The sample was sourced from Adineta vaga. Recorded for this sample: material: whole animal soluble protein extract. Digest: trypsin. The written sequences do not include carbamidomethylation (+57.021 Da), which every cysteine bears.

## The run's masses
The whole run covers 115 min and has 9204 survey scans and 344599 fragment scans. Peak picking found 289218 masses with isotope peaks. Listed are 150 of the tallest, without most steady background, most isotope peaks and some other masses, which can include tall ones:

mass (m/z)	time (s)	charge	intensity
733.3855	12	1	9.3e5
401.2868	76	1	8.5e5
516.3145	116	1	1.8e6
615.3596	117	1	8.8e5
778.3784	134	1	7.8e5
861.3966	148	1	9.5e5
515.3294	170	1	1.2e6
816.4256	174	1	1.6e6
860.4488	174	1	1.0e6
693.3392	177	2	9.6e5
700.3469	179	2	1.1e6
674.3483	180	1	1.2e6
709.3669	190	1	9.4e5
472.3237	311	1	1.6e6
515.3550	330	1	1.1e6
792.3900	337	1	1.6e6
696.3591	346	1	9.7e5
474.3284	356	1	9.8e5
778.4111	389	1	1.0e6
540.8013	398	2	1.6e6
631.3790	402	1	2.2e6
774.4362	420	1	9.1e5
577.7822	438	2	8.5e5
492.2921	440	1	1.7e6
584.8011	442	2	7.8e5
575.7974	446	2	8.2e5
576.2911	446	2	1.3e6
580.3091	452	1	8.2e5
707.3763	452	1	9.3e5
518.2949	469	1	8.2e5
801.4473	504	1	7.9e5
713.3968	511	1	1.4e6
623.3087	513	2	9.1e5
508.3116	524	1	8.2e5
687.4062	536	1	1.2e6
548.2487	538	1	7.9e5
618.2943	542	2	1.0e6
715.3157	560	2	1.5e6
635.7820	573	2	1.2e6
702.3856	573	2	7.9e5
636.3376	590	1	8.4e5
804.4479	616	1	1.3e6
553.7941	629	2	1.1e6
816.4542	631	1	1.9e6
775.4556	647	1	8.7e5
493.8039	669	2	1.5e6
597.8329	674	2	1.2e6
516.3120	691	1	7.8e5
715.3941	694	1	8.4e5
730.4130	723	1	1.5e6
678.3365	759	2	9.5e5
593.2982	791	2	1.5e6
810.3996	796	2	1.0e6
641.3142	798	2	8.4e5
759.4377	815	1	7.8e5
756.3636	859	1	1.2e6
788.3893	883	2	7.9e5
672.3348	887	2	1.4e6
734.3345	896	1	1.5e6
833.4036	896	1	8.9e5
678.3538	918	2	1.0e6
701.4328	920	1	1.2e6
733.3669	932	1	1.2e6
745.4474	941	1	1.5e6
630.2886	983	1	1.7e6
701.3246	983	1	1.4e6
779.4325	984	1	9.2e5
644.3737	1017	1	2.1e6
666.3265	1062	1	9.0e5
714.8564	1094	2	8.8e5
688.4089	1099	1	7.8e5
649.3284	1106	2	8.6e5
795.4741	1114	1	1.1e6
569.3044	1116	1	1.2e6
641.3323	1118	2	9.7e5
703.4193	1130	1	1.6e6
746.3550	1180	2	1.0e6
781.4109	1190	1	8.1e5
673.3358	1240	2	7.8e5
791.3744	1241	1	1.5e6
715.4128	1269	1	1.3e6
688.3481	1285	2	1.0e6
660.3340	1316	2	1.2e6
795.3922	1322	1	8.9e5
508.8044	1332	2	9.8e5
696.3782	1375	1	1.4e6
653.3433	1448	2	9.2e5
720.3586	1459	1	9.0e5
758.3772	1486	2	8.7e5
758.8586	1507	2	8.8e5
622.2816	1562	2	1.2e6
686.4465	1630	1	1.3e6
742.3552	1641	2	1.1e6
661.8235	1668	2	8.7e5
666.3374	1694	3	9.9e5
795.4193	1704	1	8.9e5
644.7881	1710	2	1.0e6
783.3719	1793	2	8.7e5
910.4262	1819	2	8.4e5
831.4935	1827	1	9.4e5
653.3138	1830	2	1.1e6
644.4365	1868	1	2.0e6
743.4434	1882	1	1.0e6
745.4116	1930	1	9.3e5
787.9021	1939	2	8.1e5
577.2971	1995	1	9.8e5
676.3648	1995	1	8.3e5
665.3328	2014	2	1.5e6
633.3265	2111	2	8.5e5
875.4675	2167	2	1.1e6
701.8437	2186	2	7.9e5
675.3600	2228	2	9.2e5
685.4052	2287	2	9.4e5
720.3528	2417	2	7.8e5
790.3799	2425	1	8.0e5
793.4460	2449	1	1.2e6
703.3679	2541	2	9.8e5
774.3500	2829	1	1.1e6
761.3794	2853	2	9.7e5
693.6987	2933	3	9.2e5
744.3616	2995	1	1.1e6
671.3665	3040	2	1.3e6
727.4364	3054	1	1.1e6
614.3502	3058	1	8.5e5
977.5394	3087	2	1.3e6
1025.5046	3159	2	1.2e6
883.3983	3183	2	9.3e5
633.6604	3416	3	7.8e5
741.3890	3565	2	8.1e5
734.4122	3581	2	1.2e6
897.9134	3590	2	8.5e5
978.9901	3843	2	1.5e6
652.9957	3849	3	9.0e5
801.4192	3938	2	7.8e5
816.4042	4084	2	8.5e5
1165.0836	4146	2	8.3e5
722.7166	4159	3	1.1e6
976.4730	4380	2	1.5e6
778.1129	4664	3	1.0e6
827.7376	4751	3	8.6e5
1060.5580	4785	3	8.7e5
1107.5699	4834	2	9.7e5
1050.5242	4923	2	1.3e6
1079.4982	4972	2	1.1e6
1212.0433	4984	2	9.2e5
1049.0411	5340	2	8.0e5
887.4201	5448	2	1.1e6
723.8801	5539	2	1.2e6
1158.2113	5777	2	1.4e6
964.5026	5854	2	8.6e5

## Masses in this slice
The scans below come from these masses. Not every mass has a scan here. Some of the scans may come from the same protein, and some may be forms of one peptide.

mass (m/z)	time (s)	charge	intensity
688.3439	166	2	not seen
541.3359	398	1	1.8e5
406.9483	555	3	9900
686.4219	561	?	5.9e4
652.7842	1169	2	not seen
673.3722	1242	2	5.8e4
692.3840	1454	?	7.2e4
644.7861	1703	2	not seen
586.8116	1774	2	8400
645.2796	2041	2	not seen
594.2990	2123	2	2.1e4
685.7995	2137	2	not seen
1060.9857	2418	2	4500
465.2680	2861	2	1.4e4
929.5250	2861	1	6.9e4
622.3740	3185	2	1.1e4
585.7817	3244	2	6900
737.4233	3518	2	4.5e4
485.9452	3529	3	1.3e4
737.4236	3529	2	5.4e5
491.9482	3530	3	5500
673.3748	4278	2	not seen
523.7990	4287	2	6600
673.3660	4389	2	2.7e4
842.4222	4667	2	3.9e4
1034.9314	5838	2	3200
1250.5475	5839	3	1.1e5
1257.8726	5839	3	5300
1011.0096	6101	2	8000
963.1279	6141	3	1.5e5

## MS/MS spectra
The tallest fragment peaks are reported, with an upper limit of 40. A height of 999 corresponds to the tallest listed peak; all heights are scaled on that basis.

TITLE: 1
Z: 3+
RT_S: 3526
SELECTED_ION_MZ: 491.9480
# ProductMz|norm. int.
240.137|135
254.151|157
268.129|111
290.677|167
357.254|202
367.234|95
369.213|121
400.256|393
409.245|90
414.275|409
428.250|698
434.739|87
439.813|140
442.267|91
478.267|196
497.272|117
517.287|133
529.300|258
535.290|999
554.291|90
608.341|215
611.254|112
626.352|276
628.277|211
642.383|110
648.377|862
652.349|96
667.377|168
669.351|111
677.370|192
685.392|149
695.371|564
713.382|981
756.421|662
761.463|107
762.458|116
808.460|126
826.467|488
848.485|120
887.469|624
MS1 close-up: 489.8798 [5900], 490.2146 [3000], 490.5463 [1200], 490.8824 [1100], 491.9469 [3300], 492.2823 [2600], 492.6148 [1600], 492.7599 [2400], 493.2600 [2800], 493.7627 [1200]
Fragment annotation: 478.267 y4, 535.290 y5, 648.377 y6, 761.463 y7, 848.485 y8, 428.250 b4, 626.352 b6, 713.382 b7, 826.467 b8, 517.287 y5-H2O, 254.151 b5-H2O++, 608.341 b6-H2O, 695.371 b7-H2O, 808.460 b8-H2O, 400.256 a4, 685.392 a7
Shortlist:
  KGEIPTSILGTVMK: weak
  KGEIPTSLLGTVMK: very weak
The I/L forms fit the peaks equally well.
Protein: EF-hand domain-containing protein (EDS130_LOCUS4425, A0A814YWA0, Adineta ricciae)

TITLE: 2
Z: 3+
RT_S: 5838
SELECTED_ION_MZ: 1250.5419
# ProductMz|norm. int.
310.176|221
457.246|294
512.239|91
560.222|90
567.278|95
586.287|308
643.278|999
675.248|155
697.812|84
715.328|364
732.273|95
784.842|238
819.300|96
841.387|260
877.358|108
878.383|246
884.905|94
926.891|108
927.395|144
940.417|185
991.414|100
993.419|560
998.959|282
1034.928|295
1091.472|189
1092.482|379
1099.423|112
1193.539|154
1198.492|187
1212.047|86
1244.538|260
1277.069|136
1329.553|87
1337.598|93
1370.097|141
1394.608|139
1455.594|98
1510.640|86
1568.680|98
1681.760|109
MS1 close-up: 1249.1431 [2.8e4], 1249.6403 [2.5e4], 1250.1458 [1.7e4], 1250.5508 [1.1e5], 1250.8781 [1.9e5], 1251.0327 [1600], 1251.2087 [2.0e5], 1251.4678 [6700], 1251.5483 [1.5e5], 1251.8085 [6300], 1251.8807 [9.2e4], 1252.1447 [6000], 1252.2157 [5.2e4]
Fragment annotation: 310.176 y2, 457.246 y3, 586.287 y4, 715.328 y5, 878.383 y6, 993.419 y7, 1092.482 y8, 1193.539 y9, 1337.598 y11, 1394.608 y12, 697.812 y12++, 877.358 y15++, 926.891 y16++, 991.414 y17++, 1034.928 y18++, 1091.472 y19++, 1212.047 y21++, 512.239 b5, 643.278 b6, 1099.423 b10, 1198.492 b11, 1455.594 b13, 1568.680 b14, 1681.760 b15, 1244.538 p-H2O+++, 927.395 y16++ M+1
Shortlist:
  ALDPDMPDDEVEQIISEVDEDGSGTVDYEEFYK: very strong
Protein: EF-hand domain-containing protein (EDS130_LOCUS4425, A0A814YWA0, Adineta ricciae)

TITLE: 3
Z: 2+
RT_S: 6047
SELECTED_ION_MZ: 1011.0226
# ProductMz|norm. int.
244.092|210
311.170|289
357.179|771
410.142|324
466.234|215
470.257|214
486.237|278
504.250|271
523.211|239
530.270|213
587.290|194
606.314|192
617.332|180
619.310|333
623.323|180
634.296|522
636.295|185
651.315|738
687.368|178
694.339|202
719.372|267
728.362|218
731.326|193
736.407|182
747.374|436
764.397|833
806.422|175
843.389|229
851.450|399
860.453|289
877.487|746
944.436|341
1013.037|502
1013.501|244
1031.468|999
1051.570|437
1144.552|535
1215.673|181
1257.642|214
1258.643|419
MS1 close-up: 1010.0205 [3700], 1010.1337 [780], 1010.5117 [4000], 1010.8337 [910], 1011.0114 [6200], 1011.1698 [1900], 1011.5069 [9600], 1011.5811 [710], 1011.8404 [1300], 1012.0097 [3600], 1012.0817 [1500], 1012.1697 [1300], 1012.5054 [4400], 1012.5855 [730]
Fragment annotation: 466.234 y4, 728.362 y6, 843.389 y7, 944.436 y8, 1031.468 y9, 1144.552 y10, 1257.642 y11, 244.092 b2, 357.179 b3, 504.250 b4, 651.315 b5, 764.397 b6, 877.487 b7, 486.237 b4-H2O, 634.296 b5-NH3, 747.374 b6-NH3, 860.453 b7-NH3, 623.323 a5, 736.407 a6
Shortlist:
  ENIFFILISTDYVFDGK: strong
Protein: a variant or close relative of Methionine adenosyltransferase 2 subunit beta (EDS130_LOCUS32534, A0A815GDC1, Adineta ricciae)

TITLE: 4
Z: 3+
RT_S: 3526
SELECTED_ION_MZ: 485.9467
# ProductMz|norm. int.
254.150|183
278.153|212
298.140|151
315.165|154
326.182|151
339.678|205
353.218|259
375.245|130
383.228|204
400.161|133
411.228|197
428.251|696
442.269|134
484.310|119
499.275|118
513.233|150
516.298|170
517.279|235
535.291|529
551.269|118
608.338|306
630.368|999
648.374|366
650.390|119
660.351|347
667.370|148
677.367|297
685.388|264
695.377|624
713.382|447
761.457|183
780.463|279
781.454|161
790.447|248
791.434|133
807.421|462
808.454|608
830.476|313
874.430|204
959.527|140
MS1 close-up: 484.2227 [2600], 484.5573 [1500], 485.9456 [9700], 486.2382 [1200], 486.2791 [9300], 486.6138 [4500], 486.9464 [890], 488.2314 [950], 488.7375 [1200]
Fragment annotation: 278.153 y2, 535.291 y5, 648.374 y6, 761.457 y7, 830.476 y8, 315.165 b3, 428.251 b4, 695.377 b7, 808.454 b8, 517.279 y5-H2O, 630.368 y6-H2O, 298.140 b3-NH3, 411.228 b4-NH3, 254.150 b5-H2O++, 608.338 b6-H2O, 677.367 b7-H2O, 339.678 b7-NH3++, 790.447 b8-H2O, 791.434 b8-NH3, 780.463 a8, 353.218 internal-S(-18.01)ILG
Shortlist:
  KGEIPTS(-18.01)ILGTVMK: weak
  KGEIPTS(-18.01)LLGTVMK: very weak
  KGEIPT(-18.01)SILGTVMK: very weak
Protein: EF-hand domain-containing protein (EDS130_LOCUS4425, A0A814YWA0, Adineta ricciae)

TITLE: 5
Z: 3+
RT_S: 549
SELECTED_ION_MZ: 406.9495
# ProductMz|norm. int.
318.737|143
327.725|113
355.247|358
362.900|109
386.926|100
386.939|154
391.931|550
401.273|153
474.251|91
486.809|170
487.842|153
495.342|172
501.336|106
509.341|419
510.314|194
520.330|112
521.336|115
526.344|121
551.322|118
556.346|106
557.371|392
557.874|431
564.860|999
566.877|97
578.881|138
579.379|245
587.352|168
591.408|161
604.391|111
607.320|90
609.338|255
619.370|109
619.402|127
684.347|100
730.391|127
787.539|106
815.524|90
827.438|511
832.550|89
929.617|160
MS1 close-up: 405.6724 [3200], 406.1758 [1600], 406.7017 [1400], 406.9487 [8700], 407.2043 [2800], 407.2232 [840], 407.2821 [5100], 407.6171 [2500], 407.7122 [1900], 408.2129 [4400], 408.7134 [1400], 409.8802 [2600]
Fragment annotation: none made
Shortlist: not identified

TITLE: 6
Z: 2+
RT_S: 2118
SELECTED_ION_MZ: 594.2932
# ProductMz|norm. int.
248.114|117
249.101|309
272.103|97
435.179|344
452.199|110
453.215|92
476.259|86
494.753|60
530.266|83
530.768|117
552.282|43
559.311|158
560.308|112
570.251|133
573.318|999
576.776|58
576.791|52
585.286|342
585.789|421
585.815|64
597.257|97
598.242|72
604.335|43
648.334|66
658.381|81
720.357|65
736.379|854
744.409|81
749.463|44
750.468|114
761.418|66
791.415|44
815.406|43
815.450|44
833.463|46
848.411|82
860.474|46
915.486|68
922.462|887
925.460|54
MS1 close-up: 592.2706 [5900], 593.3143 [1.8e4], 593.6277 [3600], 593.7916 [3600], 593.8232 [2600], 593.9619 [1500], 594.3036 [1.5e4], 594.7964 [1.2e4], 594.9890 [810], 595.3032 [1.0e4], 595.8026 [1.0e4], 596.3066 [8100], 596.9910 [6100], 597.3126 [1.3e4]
Fragment annotation: 476.259 y4, 573.318 y5, 736.379 y6, 922.462 y7, 530.266 y8++, 452.199 b3, 453.215 y7-NH3++, 248.114 b2-H2O, 249.101 b2-NH3, 435.179 b3-NH3, 597.257 b4-H2O, 598.242 b4-NH3, 585.286 p-H2O++, 585.789 p-NH3++
Shortlist:
  QHWYPLMGR: very strong
Protein: Toll-interacting protein (OKA104_LOCUS3658, A0A815F5F8, Adineta steineri)

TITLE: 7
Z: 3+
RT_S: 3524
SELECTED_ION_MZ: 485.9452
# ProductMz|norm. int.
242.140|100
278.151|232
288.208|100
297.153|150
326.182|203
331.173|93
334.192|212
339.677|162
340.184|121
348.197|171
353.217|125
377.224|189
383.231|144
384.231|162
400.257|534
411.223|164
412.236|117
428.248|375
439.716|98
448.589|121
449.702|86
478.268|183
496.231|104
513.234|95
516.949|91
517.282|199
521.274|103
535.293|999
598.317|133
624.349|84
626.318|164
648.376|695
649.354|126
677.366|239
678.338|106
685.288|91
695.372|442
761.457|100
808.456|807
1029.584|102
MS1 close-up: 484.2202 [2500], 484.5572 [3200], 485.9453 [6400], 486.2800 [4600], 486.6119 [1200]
Fragment annotation: 278.151 y2, 377.224 y3, 478.268 y4, 535.293 y5, 648.376 y6, 761.457 y7, 428.248 b4, 695.372 b7, 808.456 b8, 517.282 y5-H2O, 297.153 b3-H2O, 411.223 b4-NH3, 677.366 b7-H2O, 678.338 b7-NH3, 339.677 b7-NH3++, 400.257 a4, 340.184 internal-EIP
Shortlist:
  KGEIPT(-18.01)SILGTVMK: weak
  KGEIPTS(-18.01)ILGTVMK: very weak
  KGEIPT(-18.01)SLLGTVMK: very weak
Protein: EF-hand domain-containing protein (EDS130_LOCUS4425, A0A814YWA0, Adineta ricciae)

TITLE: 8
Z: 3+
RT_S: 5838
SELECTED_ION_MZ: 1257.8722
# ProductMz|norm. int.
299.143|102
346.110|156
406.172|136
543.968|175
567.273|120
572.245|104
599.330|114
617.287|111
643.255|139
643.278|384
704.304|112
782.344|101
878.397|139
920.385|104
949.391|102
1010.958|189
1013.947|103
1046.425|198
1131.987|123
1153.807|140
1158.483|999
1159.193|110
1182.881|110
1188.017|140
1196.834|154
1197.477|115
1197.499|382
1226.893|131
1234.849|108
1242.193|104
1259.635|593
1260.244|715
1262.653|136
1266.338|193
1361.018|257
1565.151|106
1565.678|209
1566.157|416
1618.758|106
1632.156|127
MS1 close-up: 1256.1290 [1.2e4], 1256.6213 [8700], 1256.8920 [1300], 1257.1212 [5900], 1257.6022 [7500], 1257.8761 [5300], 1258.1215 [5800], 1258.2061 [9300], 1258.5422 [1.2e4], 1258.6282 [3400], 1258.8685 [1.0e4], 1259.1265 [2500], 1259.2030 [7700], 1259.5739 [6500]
Fragment annotation: 878.397 y6, 1565.151 y27++, 643.278 b6
Shortlist:
  ALDPDMPDDEVEQIISEVDEDGSGTVDYEEFYK, carrying a sodium ion in place of a proton (+21.982 Da) at an undetermined site: very weak
Protein: EF-hand domain-containing protein (EDS130_LOCUS4425, A0A814YWA0, Adineta ricciae), if the peptide is right

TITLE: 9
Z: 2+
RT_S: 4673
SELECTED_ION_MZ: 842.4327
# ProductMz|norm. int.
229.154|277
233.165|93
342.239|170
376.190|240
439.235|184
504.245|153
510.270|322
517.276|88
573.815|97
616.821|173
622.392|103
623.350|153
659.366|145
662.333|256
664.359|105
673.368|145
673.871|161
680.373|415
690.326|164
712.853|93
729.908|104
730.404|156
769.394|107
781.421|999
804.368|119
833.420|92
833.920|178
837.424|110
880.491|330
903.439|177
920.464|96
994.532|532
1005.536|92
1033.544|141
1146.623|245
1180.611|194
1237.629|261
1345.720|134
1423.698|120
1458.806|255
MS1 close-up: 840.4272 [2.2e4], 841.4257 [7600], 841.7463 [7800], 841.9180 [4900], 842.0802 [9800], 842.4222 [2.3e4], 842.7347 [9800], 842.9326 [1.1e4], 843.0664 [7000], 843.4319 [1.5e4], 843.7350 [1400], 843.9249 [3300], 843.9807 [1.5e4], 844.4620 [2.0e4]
Fragment annotation: 439.235 y3, 510.270 y4, 623.350 y5, 680.373 y6, 781.421 y7, 880.491 y8, 994.532 y9, 1180.611 y10, 1237.629 y11, 1423.698 y13, 376.190 b3, 504.245 b5, 690.326 b6, 804.368 b7, 903.439 b8, 233.165 a2, 662.333 a6, 833.420 p-H2O++, 833.920 p-NH3++
Shortlist:
  FLDAGWNVTGLAYSR(+14.02): strong
Protein: Methionine adenosyltransferase 2 subunit beta (EDS130_LOCUS32534, A0A815GDC1, Adineta ricciae)

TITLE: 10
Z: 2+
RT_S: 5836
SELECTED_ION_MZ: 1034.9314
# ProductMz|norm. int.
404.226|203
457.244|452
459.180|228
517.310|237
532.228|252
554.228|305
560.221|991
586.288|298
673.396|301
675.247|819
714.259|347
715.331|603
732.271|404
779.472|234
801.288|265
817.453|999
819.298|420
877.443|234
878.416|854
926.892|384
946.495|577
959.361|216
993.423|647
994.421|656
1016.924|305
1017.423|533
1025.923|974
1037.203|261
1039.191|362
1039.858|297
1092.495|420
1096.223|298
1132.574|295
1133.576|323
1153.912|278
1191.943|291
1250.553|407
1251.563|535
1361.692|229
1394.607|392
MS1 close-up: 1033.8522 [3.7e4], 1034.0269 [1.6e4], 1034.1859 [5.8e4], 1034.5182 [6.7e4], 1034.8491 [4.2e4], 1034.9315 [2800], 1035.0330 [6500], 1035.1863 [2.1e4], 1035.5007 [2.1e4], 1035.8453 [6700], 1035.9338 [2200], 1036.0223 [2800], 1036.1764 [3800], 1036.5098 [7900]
Relative to scan 2, this peptide measures about 1680.76 Da lighter. Shared peaks include that scan's y3, y4, y5, y7, y8, y12 and y16++.
Fragment annotation: 457.244 y3, 586.288 y4, 715.331 y5, 993.423 y7, 1092.495 y8, 1250.553 y10, 1394.607 y12, 926.892 y16++, 560.221 b5, 675.247 b6, 732.271 b7, 819.298 b8, 714.259 b7-H2O, 801.288 b8-H2O, 959.361 b10-H2O, 532.228 a5, 1025.923 p-H2O++, 994.421 y7 M+1, 1251.563 y10 M+1
Shortlist:
  SEVDEDGSGTVDYEEFYK: very strong
Protein: EF-hand domain-containing protein (EDS130_LOCUS4425, A0A814YWA0, Adineta ricciae)

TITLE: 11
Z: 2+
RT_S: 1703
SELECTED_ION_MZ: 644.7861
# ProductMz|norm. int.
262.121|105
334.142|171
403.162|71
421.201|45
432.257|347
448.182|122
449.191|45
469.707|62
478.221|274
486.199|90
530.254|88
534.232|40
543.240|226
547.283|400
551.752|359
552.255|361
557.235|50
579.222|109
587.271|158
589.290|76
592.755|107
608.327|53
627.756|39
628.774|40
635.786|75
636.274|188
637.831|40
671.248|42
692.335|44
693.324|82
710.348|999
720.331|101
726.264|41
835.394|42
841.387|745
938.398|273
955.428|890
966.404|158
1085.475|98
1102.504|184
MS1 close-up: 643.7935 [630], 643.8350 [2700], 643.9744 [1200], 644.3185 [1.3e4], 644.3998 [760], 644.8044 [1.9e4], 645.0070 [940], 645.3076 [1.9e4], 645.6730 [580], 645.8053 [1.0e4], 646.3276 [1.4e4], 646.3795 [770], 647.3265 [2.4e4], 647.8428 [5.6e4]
Fragment annotation: 432.257 y3, 547.283 y4, 710.348 y5, 841.387 y6, 421.201 y6++, 955.428 y7, 478.221 y7++, 1102.504 y8, 551.752 y8++, 587.271 y9++, 334.142 b3, 448.182 b4, 579.222 b5, 530.254 y4-NH3, 692.335 y5-H2O, 693.324 y5-NH3, 938.398 y7-NH3, 469.707 y7-NH3++, 1085.475 y8-NH3, 543.240 y8-NH3++, 635.786 p-H2O++, 636.274 p-NH3++, 262.121 internal-FN, 552.255 y8++ M+1
Shortlist:
  DAFNMYDKER: very strong
Protein: EF-hand domain-containing protein (EDS130_LOCUS4425, A0A814YWA0, Adineta ricciae)

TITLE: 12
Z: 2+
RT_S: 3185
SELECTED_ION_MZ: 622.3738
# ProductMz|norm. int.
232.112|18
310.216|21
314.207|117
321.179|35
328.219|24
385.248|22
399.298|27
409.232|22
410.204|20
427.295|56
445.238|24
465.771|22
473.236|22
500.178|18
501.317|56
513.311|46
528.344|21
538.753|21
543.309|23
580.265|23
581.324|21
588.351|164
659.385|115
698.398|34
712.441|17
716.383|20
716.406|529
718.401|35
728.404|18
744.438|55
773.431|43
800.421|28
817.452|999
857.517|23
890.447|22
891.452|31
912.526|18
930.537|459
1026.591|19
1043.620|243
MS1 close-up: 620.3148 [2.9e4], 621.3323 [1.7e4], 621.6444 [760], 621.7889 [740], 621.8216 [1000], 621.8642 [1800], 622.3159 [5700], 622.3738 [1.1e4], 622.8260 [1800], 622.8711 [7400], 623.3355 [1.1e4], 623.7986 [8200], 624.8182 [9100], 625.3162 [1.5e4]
Fragment annotation: 501.317 y5, 588.351 y6, 659.385 y7, 716.406 y8, 817.452 y9, 409.232 y9++, 930.537 y10, 465.771 y10++, 1043.620 y11, 314.207 b3, 427.295 b4, 528.344 b5, 698.398 y8-H2O, 800.421 y9-NH3, 912.526 y10-H2O, 1026.591 y11-NH3, 513.311 y11-H2O++, 399.298 a4, 385.248 internal-LITG
Shortlist:
  TVLITGASGVLGR: very strong
Protein: Methionine adenosyltransferase 2 subunit beta (EDS130_LOCUS32534, A0A815GDC1, Adineta ricciae)

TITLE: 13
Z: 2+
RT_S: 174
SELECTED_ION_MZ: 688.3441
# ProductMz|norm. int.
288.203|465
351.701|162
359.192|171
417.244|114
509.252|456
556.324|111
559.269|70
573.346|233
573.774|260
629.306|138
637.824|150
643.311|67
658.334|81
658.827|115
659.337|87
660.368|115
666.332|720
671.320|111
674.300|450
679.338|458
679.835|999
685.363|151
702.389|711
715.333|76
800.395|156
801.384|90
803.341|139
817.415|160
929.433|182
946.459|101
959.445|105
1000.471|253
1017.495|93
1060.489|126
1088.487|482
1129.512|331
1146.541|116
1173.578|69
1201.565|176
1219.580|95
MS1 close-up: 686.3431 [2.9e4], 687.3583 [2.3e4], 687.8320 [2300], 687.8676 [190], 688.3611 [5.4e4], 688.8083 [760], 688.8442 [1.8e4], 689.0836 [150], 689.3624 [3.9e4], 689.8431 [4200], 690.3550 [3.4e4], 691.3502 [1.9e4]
Fragment annotation: 288.203 y2, 417.244 y3, 573.346 y4, 702.389 y5, 351.701 y5++, 817.415 y6, 946.459 y7, 1017.495 y8, 509.252 y8++, 1146.541 y9, 573.774 y9++, 637.824 y10++, 359.192 b3, 559.269 b5, 674.300 b6, 803.341 b7, 959.445 b8, 1088.487 b9, 1201.565 b10, 556.324 y4-NH3, 685.363 y5-NH3, 800.395 y6-NH3, 929.433 y7-NH3, 1000.471 y8-NH3, 1129.512 y9-NH3, 629.306 y10-NH3++, 1060.489 a9, 1173.578 a10, 679.338 p-H2O++, 679.835 p-NH3++
Shortlist:
  TKEAEDERELR: very strong
Protein: EF-hand domain-containing protein (EDS130_LOCUS4425, A0A814YWA0, Adineta ricciae)

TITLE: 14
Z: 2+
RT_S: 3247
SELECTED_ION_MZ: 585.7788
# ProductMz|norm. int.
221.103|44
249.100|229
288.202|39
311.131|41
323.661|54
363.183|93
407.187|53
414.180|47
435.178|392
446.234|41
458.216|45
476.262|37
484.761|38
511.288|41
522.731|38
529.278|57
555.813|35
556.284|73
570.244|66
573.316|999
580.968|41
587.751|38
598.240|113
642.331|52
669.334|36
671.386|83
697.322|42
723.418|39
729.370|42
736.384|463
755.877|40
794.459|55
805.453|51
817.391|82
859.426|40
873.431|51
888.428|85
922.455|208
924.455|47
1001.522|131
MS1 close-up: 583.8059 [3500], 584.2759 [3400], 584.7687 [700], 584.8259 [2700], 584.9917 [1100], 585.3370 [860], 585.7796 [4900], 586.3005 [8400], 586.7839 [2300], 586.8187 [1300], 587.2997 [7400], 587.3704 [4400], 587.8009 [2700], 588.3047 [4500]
Relative to scan 6, the neutral mass is about 17.03 Da lighter. The peaks in common include scan 6's y4, y5, y6 and y7. Shifted by that mass: that scan's b3 to 435.178.
Fragment annotation: 363.183 y3, 476.262 y4, 573.316 y5, 736.384 y6, 922.455 y7, 249.100 b2, 435.178 b3, 598.240 b4, 556.284 y5-NH3, 221.103 a2, 407.187 a3, 570.244 a4
Shortlist:
  (-17.03)-QHWYPLMGR: very strong
Protein: Toll-interacting protein (OKA104_LOCUS3658, A0A815F5F8, Adineta steineri)

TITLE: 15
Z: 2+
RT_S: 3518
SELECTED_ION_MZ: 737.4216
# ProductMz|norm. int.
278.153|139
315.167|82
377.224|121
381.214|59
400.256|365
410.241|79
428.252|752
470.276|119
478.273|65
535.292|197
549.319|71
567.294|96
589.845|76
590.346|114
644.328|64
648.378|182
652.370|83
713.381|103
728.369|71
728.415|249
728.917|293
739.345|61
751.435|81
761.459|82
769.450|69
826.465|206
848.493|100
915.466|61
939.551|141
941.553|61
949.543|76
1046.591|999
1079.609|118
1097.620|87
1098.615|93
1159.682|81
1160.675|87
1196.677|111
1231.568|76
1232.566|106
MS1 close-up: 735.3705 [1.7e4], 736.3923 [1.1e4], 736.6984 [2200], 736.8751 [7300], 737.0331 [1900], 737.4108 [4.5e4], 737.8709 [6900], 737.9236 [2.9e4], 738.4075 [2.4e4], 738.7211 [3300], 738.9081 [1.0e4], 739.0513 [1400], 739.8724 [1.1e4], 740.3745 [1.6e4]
Fragment annotation: 278.153 y2, 377.224 y3, 478.273 y4, 535.292 y5, 648.378 y6, 761.459 y7, 848.493 y8, 949.543 y9, 1046.591 y10, 1159.682 y11, 315.167 b3, 428.252 b4, 713.381 b7, 826.465 b8, 939.551 b9, 470.276 b9++, 1097.620 b11, 549.319 b11++, 1196.677 b12, 410.241 b4-H2O, 1079.609 b11-H2O, 589.845 b12-H2O++, 590.346 b12-NH3++, 400.256 a4, 728.415 p-H2O++, 728.917 p-NH3++, 1098.615 b11 M+1
Shortlist:
  KGEIPTSILGTVMK: moderate
  KGEIPTSLLGTVMK: very weak
The I/L forms fit the peaks equally well.
Protein: EF-hand domain-containing protein (EDS130_LOCUS4425, A0A814YWA0, Adineta ricciae)

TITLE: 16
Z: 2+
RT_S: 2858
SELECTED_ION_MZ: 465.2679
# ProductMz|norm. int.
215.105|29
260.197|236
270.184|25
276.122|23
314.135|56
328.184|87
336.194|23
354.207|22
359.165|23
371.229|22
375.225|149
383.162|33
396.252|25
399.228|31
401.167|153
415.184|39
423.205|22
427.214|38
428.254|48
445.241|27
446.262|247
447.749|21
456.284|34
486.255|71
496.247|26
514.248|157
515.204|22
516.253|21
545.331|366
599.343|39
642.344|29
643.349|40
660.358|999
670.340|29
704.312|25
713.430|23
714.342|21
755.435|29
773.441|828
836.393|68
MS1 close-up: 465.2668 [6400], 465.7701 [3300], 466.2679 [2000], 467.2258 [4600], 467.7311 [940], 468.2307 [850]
Fragment annotation: 260.197 y2, 375.225 y3, 446.262 y4, 545.331 y5, 660.358 y6, 773.441 y7, 270.184 b3, 670.340 b7, 428.254 y4-H2O, 642.344 y6-H2O, 755.435 y7-H2O, 215.105 internal-DV, 328.184 internal-VID, 399.228 internal-IDVA, 401.167 internal-DVAD
Shortlist:
  GVIDVADLK: very strong
Protein: EF-hand domain-containing protein (EDS130_LOCUS4425, A0A814YWA0, Adineta ricciae)

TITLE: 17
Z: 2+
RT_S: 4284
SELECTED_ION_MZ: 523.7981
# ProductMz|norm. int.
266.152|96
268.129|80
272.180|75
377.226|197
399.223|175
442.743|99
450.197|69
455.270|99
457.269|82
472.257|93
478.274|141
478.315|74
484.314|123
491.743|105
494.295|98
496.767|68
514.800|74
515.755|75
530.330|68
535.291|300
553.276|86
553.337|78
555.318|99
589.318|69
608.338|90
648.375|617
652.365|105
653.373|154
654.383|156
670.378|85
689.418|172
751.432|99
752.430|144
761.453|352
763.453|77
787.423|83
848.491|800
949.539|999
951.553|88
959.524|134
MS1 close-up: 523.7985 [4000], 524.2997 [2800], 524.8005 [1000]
Fragment annotation: 377.226 y3, 478.274 y4, 535.291 y5, 648.375 y6, 761.453 y7, 848.491 y8, 949.539 y9, 399.223 b4, 670.378 b7, 268.129 b3-H2O, 494.295 b5-H2O, 652.365 b7-H2O, 751.432 b8-H2O
Shortlist:
  PTSILGTVMK: moderate
  PTSLLGTVMK: very weak
The I/L forms fit the peaks equally well.
Protein: EF-hand domain-containing protein (EDS130_LOCUS4425, A0A814YWA0, Adineta ricciae)

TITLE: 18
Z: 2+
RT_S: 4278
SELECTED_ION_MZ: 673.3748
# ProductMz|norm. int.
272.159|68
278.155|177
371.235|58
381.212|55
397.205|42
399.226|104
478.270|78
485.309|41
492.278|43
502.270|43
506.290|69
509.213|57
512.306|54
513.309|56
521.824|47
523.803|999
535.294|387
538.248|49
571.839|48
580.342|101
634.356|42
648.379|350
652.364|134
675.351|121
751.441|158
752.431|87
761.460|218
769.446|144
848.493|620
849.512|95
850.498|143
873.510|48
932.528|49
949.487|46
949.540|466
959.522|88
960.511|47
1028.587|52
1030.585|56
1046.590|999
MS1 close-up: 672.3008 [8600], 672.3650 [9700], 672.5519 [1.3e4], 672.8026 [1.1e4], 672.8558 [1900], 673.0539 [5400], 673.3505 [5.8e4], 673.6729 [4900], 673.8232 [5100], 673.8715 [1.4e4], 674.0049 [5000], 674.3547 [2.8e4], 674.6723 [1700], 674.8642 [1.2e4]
Fragment annotation: 278.155 y2, 478.270 y4, 535.294 y5, 648.379 y6, 761.460 y7, 848.493 y8, 949.540 y9, 1046.590 y10, 523.803 y10++, 580.342 y11++, 397.205 b4, 932.528 y9-NH3, 1028.587 y10-H2O, 571.839 y11-NH3++, 272.159 a3, 399.226 internal-IPTS, 512.306 internal-PTSIL
Shortlist:
  GEIPTSILGTVMK: moderate
  GEIPTSLLGTVMK: very weak
The I/L forms fit the peaks equally well.
Protein: EF-hand domain-containing protein (EDS130_LOCUS4425, A0A814YWA0, Adineta ricciae)

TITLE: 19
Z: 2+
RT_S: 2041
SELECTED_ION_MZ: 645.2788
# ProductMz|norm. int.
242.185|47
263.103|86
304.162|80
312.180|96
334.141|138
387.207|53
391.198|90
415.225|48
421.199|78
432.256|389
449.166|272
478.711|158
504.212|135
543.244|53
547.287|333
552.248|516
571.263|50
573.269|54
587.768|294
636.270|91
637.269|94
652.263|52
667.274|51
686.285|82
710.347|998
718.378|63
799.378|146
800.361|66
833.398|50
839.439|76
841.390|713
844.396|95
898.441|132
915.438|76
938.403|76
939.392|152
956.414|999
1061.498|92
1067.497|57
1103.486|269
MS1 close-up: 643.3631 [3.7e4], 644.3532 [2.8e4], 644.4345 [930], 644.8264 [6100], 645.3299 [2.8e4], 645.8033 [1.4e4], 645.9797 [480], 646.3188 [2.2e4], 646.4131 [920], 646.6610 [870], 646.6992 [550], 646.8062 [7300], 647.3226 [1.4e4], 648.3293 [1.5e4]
Compared with scan 11, this peptide measures about 0.99 Da heavier. The peaks in common include scan 11's b3, y3, y4, y5, y6 and y6++. Moved by the same mass, divided by the ion's charge: scan 11's b4 to 449.166, y7 to 956.414, y7++ to 478.711, y8 to 1103.486, y8++ to 552.248.
Fragment annotation: 304.162 y2, 432.256 y3, 547.287 y4, 710.347 y5, 841.390 y6, 421.199 y6++, 956.414 y7, 478.711 y7++, 1103.486 y8, 552.248 y8++, 587.768 y9++, 334.141 b3, 449.166 b4, 415.225 y3-NH3, 938.403 y7-H2O, 939.392 y7-NH3, 543.244 y8-H2O++, 636.270 p-H2O++, 263.103 internal-FN(+0.98)
Shortlist:
  DAFN(+0.98)MYDKER: very strong
Protein: EF-hand domain-containing protein (EDS130_LOCUS4425, A0A814YWA0, Adineta ricciae)

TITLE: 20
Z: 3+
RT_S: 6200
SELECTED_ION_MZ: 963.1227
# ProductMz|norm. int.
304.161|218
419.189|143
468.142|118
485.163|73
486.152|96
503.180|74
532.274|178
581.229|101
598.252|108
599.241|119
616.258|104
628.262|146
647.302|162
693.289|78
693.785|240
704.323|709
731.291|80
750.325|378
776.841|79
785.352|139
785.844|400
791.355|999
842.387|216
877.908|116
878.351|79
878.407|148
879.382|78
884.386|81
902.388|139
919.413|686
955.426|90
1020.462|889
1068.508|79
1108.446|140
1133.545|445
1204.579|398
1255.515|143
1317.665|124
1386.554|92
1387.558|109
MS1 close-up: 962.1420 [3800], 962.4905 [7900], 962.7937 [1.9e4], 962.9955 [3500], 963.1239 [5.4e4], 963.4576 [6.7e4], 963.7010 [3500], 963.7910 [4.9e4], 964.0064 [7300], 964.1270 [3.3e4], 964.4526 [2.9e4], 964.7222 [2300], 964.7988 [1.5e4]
Fragment annotation: none made
Shortlist: unidentified
Several fragments fit a peptide of similar m/z: DNNGTIDFTEFMLAIALTQSGDLDER/3 at m/z 962.78, with 304.161 y2, 419.189 y3, 532.274 y4, 647.302 y5, 704.323 y6, 791.355 y7, 919.413 y8, 1020.462 y9, 1133.545 y10, 1204.579 y11, 1317.665 y12

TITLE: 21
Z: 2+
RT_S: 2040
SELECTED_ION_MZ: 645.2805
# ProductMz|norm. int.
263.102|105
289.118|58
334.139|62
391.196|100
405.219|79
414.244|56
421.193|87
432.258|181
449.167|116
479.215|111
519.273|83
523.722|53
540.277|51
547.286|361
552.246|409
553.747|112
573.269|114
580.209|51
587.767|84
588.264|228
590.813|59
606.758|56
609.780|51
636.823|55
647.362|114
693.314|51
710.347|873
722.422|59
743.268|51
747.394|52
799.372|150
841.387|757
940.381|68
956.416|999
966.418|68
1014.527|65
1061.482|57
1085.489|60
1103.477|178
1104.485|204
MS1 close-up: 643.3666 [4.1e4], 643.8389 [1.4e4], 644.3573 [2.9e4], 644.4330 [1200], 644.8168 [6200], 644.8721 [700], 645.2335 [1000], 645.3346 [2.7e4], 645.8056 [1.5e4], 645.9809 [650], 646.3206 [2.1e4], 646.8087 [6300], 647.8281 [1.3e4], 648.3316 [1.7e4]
The same precursor as scan 19 and at about the same time. The peaks in common include scan 19's y4, y5, y6, y6++, y7, y8, y8++ and y9++.
Fragment annotation: 432.258 y3, 547.286 y4, 710.347 y5, 841.387 y6, 421.193 y6++, 956.416 y7, 1103.477 y8, 552.246 y8++, 587.767 y9++, 334.139 b3, 449.167 b4, 580.209 b5, 743.268 b6, 414.244 y3-H2O, 693.314 y5-NH3, 263.102 internal-FN(+0.98), 1104.485 y8 M+1
Shortlist:
  DAFN(+0.98)MYDKER: very strong
Protein: EF-hand domain-containing protein (EDS130_LOCUS4425, A0A814YWA0, Adineta ricciae)

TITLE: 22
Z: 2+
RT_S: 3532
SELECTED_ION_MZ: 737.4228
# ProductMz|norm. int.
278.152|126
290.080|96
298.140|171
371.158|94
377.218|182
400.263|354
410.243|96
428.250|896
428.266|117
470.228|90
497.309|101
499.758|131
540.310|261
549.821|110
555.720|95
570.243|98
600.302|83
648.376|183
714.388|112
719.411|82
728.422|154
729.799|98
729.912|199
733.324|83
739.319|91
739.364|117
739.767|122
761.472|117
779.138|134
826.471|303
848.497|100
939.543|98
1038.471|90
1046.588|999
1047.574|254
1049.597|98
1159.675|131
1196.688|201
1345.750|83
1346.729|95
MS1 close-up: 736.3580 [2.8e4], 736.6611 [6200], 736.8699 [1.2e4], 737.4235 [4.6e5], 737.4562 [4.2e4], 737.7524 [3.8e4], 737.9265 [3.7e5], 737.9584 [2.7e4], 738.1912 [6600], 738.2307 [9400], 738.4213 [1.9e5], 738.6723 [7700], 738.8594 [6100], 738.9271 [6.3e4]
Fragment annotation: 278.152 y2, 377.218 y3, 648.376 y6, 761.472 y7, 848.497 y8, 1046.588 y10, 1159.675 y11, 1345.750 y13, 428.250 b4, 826.471 b8, 939.543 b9, 1196.688 b12, 298.140 b3-NH3, 410.243 b4-H2O, 540.310 b11-H2O++, 728.422 p-H2O++
Shortlist:
  KGEIPTSILGTVMK: moderate
  KGEIPTSLLGTVMK: very weak
The I/L forms fit the peaks equally well.
Protein: EF-hand domain-containing protein (EDS130_LOCUS4425, A0A814YWA0, Adineta ricciae)

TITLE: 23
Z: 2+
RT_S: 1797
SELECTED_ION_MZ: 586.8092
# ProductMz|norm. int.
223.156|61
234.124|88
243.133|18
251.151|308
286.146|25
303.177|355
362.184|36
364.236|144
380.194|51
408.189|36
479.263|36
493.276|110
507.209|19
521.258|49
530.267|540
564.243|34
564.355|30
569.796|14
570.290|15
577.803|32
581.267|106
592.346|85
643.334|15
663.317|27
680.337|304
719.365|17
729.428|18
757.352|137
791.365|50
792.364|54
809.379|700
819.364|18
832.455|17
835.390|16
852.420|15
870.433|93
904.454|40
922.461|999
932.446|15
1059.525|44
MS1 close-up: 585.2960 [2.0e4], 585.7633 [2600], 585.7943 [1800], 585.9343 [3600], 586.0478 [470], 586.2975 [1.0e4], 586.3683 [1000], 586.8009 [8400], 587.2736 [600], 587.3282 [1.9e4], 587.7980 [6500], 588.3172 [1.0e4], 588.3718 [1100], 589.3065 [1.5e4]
Fragment annotation: 303.177 y2, 581.267 y4, 680.337 y5, 809.379 y6, 922.461 y7, 1059.525 y8, 530.267 y8++, 251.151 b2, 364.236 b3, 493.276 b4, 592.346 b5, 870.433 b7, 564.243 y4-NH3, 663.317 y5-NH3, 791.365 y6-H2O, 792.364 y6-NH3, 904.454 y7-H2O, 521.258 y8-H2O++, 852.420 b7-H2O, 223.156 a2, 564.355 a5, 577.803 p-H2O++, 243.133 internal-LE, 362.184 internal-HLE-H2O, 380.194 internal-HLE, 479.263 internal-HLEV, 507.209 internal-EVYD
Shortlist:
  IHLEVYDQR: very strong
Protein: Toll-interacting protein (OKA104_LOCUS3658, A0A815F5F8, Adineta steineri)

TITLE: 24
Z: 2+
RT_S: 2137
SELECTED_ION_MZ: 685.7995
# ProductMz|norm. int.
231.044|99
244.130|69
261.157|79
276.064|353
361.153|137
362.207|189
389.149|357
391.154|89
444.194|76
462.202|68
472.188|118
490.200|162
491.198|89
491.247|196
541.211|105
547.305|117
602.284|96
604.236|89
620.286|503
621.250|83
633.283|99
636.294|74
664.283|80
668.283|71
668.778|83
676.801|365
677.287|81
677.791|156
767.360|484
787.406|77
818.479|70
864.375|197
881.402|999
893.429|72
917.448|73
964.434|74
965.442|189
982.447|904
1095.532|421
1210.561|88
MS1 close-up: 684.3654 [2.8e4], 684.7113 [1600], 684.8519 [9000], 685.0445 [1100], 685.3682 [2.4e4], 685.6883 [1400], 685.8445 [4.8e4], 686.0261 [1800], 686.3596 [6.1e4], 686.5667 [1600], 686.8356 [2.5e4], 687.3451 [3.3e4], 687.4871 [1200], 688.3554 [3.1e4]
Fragment annotation: 261.157 y2, 362.207 y3, 491.247 y4, 620.286 y5, 767.360 y6, 881.402 y7, 982.447 y8, 1095.532 y9, 1210.561 y10, 276.064 b2, 389.149 b3, 490.200 b4, 604.236 b5, 244.130 y2-NH3, 602.284 y5-H2O, 864.375 y7-NH3, 964.434 y8-H2O, 472.188 b4-H2O, 361.153 a3, 462.202 a4, 676.801 p-H2O++, 677.287 p-NH3++
Shortlist:
  CDLTNFEETNK: very strong
Protein: Methionine adenosyltransferase 2 subunit beta (EDS130_LOCUS32534, A0A815GDC1, Adineta ricciae)

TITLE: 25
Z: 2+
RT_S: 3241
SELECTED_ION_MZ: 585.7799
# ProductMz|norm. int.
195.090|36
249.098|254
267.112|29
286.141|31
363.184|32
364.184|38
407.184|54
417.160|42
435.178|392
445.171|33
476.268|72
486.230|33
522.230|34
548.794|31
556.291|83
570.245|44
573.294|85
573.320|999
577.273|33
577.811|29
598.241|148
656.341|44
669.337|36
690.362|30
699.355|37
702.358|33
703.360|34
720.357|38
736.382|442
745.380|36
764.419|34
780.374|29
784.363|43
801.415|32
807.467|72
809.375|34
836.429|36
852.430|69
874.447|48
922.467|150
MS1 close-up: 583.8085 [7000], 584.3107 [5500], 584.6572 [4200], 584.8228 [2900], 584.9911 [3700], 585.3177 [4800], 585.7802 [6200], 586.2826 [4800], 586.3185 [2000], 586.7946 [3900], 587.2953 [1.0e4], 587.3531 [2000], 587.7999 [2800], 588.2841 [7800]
The same precursor as scan 14 and at about the same time. The peaks in common include that scan's b2, b3, b4, y3, y4, y5, y6 and y7.
Fragment annotation: 363.184 y3, 476.268 y4, 573.320 y5, 736.382 y6, 922.467 y7, 249.098 b2, 435.178 b3, 598.241 b4, 556.291 y5-NH3, 407.184 a3, 570.245 a4, 577.273 p-NH3++
Shortlist:
  (-17.03)-QHWYPLMGR: very strong
Protein: Toll-interacting protein (OKA104_LOCUS3658, A0A815F5F8, Adineta steineri)

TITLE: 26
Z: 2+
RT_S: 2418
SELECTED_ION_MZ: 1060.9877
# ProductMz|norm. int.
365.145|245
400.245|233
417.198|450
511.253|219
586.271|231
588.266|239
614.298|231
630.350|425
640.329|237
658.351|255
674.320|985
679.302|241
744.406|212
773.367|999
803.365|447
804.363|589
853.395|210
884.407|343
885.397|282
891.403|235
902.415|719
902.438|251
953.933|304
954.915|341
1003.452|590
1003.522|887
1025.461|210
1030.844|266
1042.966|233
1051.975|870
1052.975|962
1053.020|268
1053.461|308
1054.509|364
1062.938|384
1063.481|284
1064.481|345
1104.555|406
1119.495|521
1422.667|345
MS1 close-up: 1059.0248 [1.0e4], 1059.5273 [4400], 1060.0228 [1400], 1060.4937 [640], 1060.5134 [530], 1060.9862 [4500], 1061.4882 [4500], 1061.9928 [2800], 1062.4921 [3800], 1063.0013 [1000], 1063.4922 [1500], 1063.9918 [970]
Fragment annotation: none made
Shortlist: unknown

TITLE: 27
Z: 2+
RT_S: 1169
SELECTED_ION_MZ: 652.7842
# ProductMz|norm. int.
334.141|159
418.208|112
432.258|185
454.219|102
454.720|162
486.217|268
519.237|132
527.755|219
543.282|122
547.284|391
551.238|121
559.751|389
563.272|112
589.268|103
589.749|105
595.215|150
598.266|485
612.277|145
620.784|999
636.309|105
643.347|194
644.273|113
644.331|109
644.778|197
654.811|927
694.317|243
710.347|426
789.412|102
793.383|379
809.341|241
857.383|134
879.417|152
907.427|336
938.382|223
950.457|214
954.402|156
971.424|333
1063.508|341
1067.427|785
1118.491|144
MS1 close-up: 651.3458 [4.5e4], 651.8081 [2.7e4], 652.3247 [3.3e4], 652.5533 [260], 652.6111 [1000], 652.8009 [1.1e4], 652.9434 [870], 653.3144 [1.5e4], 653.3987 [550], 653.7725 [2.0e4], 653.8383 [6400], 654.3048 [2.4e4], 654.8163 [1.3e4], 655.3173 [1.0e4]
Compared with scan 11, the neutral mass is about 16.00 Da heavier. The peaks in common include scan 11's b3, y3, y4 and y5. Moved by the same mass, divided by the ion's charge: that scan's b5 to 595.215, y6 to 857.383, y7 to 971.424, y7++ to 486.217, y8 to 1118.491.
Fragment annotation: 432.258 y3, 547.284 y4, 710.347 y5, 857.383 y6, 971.424 y7, 486.217 y7++, 1118.491 y8, 559.751 y8++, 334.141 b3, 595.215 b5, 793.383 y6-CH4SO, 907.427 y7-CH4SO, 954.402 y7-NH3, 454.219 y7-CH4SO++, 527.755 y8-CH4SO++, 551.238 y8-NH3++, 620.784 p-CH4SO++, 644.273 p-NH3++
Shortlist:
  DAFNM(+15.99)YDKER: very strong
Protein: EF-hand domain-containing protein (EDS130_LOCUS4425, A0A814YWA0, Adineta ricciae)

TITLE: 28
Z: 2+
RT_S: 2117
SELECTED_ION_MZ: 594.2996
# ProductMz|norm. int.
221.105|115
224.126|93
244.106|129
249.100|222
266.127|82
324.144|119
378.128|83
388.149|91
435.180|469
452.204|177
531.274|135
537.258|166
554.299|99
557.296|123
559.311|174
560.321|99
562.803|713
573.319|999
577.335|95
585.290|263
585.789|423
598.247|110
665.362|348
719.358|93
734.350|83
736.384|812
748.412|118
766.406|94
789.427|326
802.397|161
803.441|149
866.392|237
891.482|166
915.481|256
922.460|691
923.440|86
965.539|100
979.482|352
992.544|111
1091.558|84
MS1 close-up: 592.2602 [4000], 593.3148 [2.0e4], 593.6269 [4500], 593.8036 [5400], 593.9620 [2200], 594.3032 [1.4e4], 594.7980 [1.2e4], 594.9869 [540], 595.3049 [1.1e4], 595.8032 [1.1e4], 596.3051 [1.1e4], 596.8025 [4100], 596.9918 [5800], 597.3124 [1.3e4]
The same precursor as scan 6 and at about the same time. Shared peaks include that scan's b3, y5, y6 and y7.
Fragment annotation: 573.319 y5, 736.384 y6, 922.460 y7, 266.127 b2, 452.204 b3, 719.358 y6-NH3, 249.100 b2-NH3, 435.180 b3-NH3, 598.247 b4-NH3, 585.290 p-H2O++, 585.789 p-NH3++, 324.144 internal-HW
Shortlist:
  QHWYPLMGR: strong
Protein: Toll-interacting protein (OKA104_LOCUS3658, A0A815F5F8, Adineta steineri)

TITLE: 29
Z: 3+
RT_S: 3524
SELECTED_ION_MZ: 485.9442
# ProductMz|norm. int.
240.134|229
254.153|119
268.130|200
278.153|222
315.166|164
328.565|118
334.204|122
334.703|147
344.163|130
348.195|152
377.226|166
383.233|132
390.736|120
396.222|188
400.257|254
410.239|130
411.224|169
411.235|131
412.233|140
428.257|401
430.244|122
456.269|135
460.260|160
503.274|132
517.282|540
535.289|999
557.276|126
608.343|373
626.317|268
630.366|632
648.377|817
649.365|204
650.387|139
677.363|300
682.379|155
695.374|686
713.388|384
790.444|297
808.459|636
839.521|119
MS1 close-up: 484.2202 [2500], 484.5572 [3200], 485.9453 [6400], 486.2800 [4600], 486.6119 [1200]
Fragment annotation: 278.153 y2, 377.226 y3, 535.289 y5, 648.377 y6, 315.166 b3, 428.257 b4, 608.343 b6, 695.374 b7, 348.195 b7++, 808.459 b8, 460.260 y4-H2O, 517.282 y5-H2O, 630.366 y6-H2O, 410.239 b4-H2O, 411.224 b4-NH3, 254.153 b5-H2O++, 677.363 b7-H2O, 790.444 b8-H2O, 396.222 b8-NH3++, 400.257 a4, 268.130 internal-PT(-18.01)S
Shortlist:
  KGEIPT(-18.01)SILGTVMK: weak
  KGEIPTS(-18.01)ILGTVMK: very weak
  KGEIPT(-18.01)SLLGTVMK: very weak
Protein: EF-hand domain-containing protein (EDS130_LOCUS4425, A0A814YWA0, Adineta ricciae)

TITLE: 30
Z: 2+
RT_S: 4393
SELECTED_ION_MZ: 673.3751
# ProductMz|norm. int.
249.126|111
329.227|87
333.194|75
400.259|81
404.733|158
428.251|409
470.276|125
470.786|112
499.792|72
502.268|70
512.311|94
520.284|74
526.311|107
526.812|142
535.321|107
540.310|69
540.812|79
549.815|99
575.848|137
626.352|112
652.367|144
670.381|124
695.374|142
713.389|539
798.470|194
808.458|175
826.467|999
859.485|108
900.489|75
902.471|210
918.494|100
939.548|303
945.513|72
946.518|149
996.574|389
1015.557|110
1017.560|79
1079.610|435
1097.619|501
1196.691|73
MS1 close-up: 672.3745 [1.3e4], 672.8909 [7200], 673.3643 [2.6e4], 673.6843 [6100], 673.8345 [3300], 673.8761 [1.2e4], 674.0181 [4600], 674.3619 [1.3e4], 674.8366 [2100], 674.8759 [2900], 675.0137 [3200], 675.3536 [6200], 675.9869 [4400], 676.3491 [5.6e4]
Fragment annotation: 249.126 y2, 520.284 y5, 918.494 y9, 428.251 b4, 626.352 b6, 713.389 b7, 826.467 b8, 939.548 b9, 470.276 b9++, 996.574 b10, 1097.619 b11, 1196.691 b12, 502.268 y5-H2O, 900.489 y9-H2O, 695.374 b7-H2O, 808.458 b8-H2O, 404.733 b8-H2O++, 1079.610 b11-H2O, 540.310 b11-H2O++, 798.470 a8, 512.311 internal-PTSIL, 540.812 b11-H2O++ M+1
Shortlist:
  KGEIPTSILGTVM: moderate
  KGEIPTSLLGTVM: very weak
The I/L forms fit the peaks equally well.
Protein: EF-hand domain-containing protein (EDS130_LOCUS4425, A0A814YWA0, Adineta ricciae)

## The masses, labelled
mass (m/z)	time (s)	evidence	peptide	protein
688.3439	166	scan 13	TKEAEDERELR	EF-hand domain-containing protein (A0A814YWA0)
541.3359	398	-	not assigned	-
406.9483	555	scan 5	not assigned	-
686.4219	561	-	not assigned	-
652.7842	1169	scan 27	DAFNM(+15.99)YDKER	EF-hand domain-containing protein (A0A814YWA0)
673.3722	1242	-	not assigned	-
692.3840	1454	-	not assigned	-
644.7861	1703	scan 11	DAFNMYDKER	EF-hand domain-containing protein (A0A814YWA0)
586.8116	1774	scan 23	IHLEVYDQR	Toll-interacting protein (A0A815F5F8)
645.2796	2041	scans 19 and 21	DAFN(+0.98)MYDKER	EF-hand domain-containing protein (A0A814YWA0)
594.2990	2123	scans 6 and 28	QHWYPLMGR	Toll-interacting protein (A0A815F5F8)
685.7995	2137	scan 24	CDLTNFEETNK	Methionine adenosyltransferase 2 subunit beta (A0A815GDC1)
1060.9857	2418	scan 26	not assigned	-
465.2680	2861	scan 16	GVIDVADLK	EF-hand domain-containing protein (A0A814YWA0)
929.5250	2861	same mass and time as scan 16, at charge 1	GVIDVADLK	EF-hand domain-containing protein (A0A814YWA0)
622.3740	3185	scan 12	TVLITGASGVLGR	Methionine adenosyltransferase 2 subunit beta (A0A815GDC1)
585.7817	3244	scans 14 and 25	(-17.03)-QHWYPLMGR	Toll-interacting protein (A0A815F5F8)
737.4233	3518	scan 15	KGEIPTSILGTVMK (I or L uncertain)	EF-hand domain-containing protein (A0A814YWA0)
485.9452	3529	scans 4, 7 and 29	KGEIPTS(-18.01)ILGTVMK (site uncertain)	EF-hand domain-containing protein (A0A814YWA0)
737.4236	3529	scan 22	KGEIPTSILGTVMK (I or L uncertain)	EF-hand domain-containing protein (A0A814YWA0)
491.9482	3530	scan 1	KGEIPTSILGTVMK (I or L uncertain)	EF-hand domain-containing protein (A0A814YWA0)
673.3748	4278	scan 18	GEIPTSILGTVMK (I or L uncertain)	EF-hand domain-containing protein (A0A814YWA0)
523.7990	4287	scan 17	PTSILGTVMK (I or L uncertain)	EF-hand domain-containing protein (A0A814YWA0)
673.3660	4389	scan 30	KGEIPTSILGTVM (I or L uncertain)	EF-hand domain-containing protein (A0A814YWA0)
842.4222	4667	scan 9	FLDAGWNVTGLAYSR(+14.02)	Methionine adenosyltransferase 2 subunit beta (A0A815GDC1)
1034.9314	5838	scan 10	SEVDEDGSGTVDYEEFYK	EF-hand domain-containing protein (A0A814YWA0)
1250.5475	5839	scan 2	ALDPDMPDDEVEQIISEVDEDGSGTVDYEEFYK	EF-hand domain-containing protein (A0A814YWA0)
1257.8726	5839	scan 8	ALDPDMPDDEVEQIISEVDEDGSGTVDYEEFYK + a sodium ion in place of a proton (+21.982 Da) (site open) (only a guess)	EF-hand domain-containing protein (A0A814YWA0), if the peptide is right
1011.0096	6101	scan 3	ENIFFILISTDYVFDGK	a variant or close relative of Methionine adenosyltransferase 2 subunit beta (A0A815GDC1)
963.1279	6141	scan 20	not assigned	-

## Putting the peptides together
- Scans 1, 2, 4, 7, 10, 11, 13, 15, 16, 17, 18, 19, 21, 22, 27, 29 and 30: 9 peptides of EF-hand domain-containing protein (EDS130_LOCUS4425, A0A814YWA0, Adineta ricciae). These scans cover residues 20-43, 82-92, 104-112 and 117-149 of its 153 residues. Scan 8 may belong here too.
- Scans 3, 9, 12 and 24: 4 peptides of Methionine adenosyltransferase 2 subunit beta (EDS130_LOCUS32534, A0A815GDC1, Adineta ricciae) or of its close relatives.
- Scans 6, 14, 23, 25 and 28: 2 peptides of Toll-interacting protein (OKA104_LOCUS3658, A0A815F5F8, Adineta steineri). These scans cover residues 156-164 and 190-198 of its 324 residues.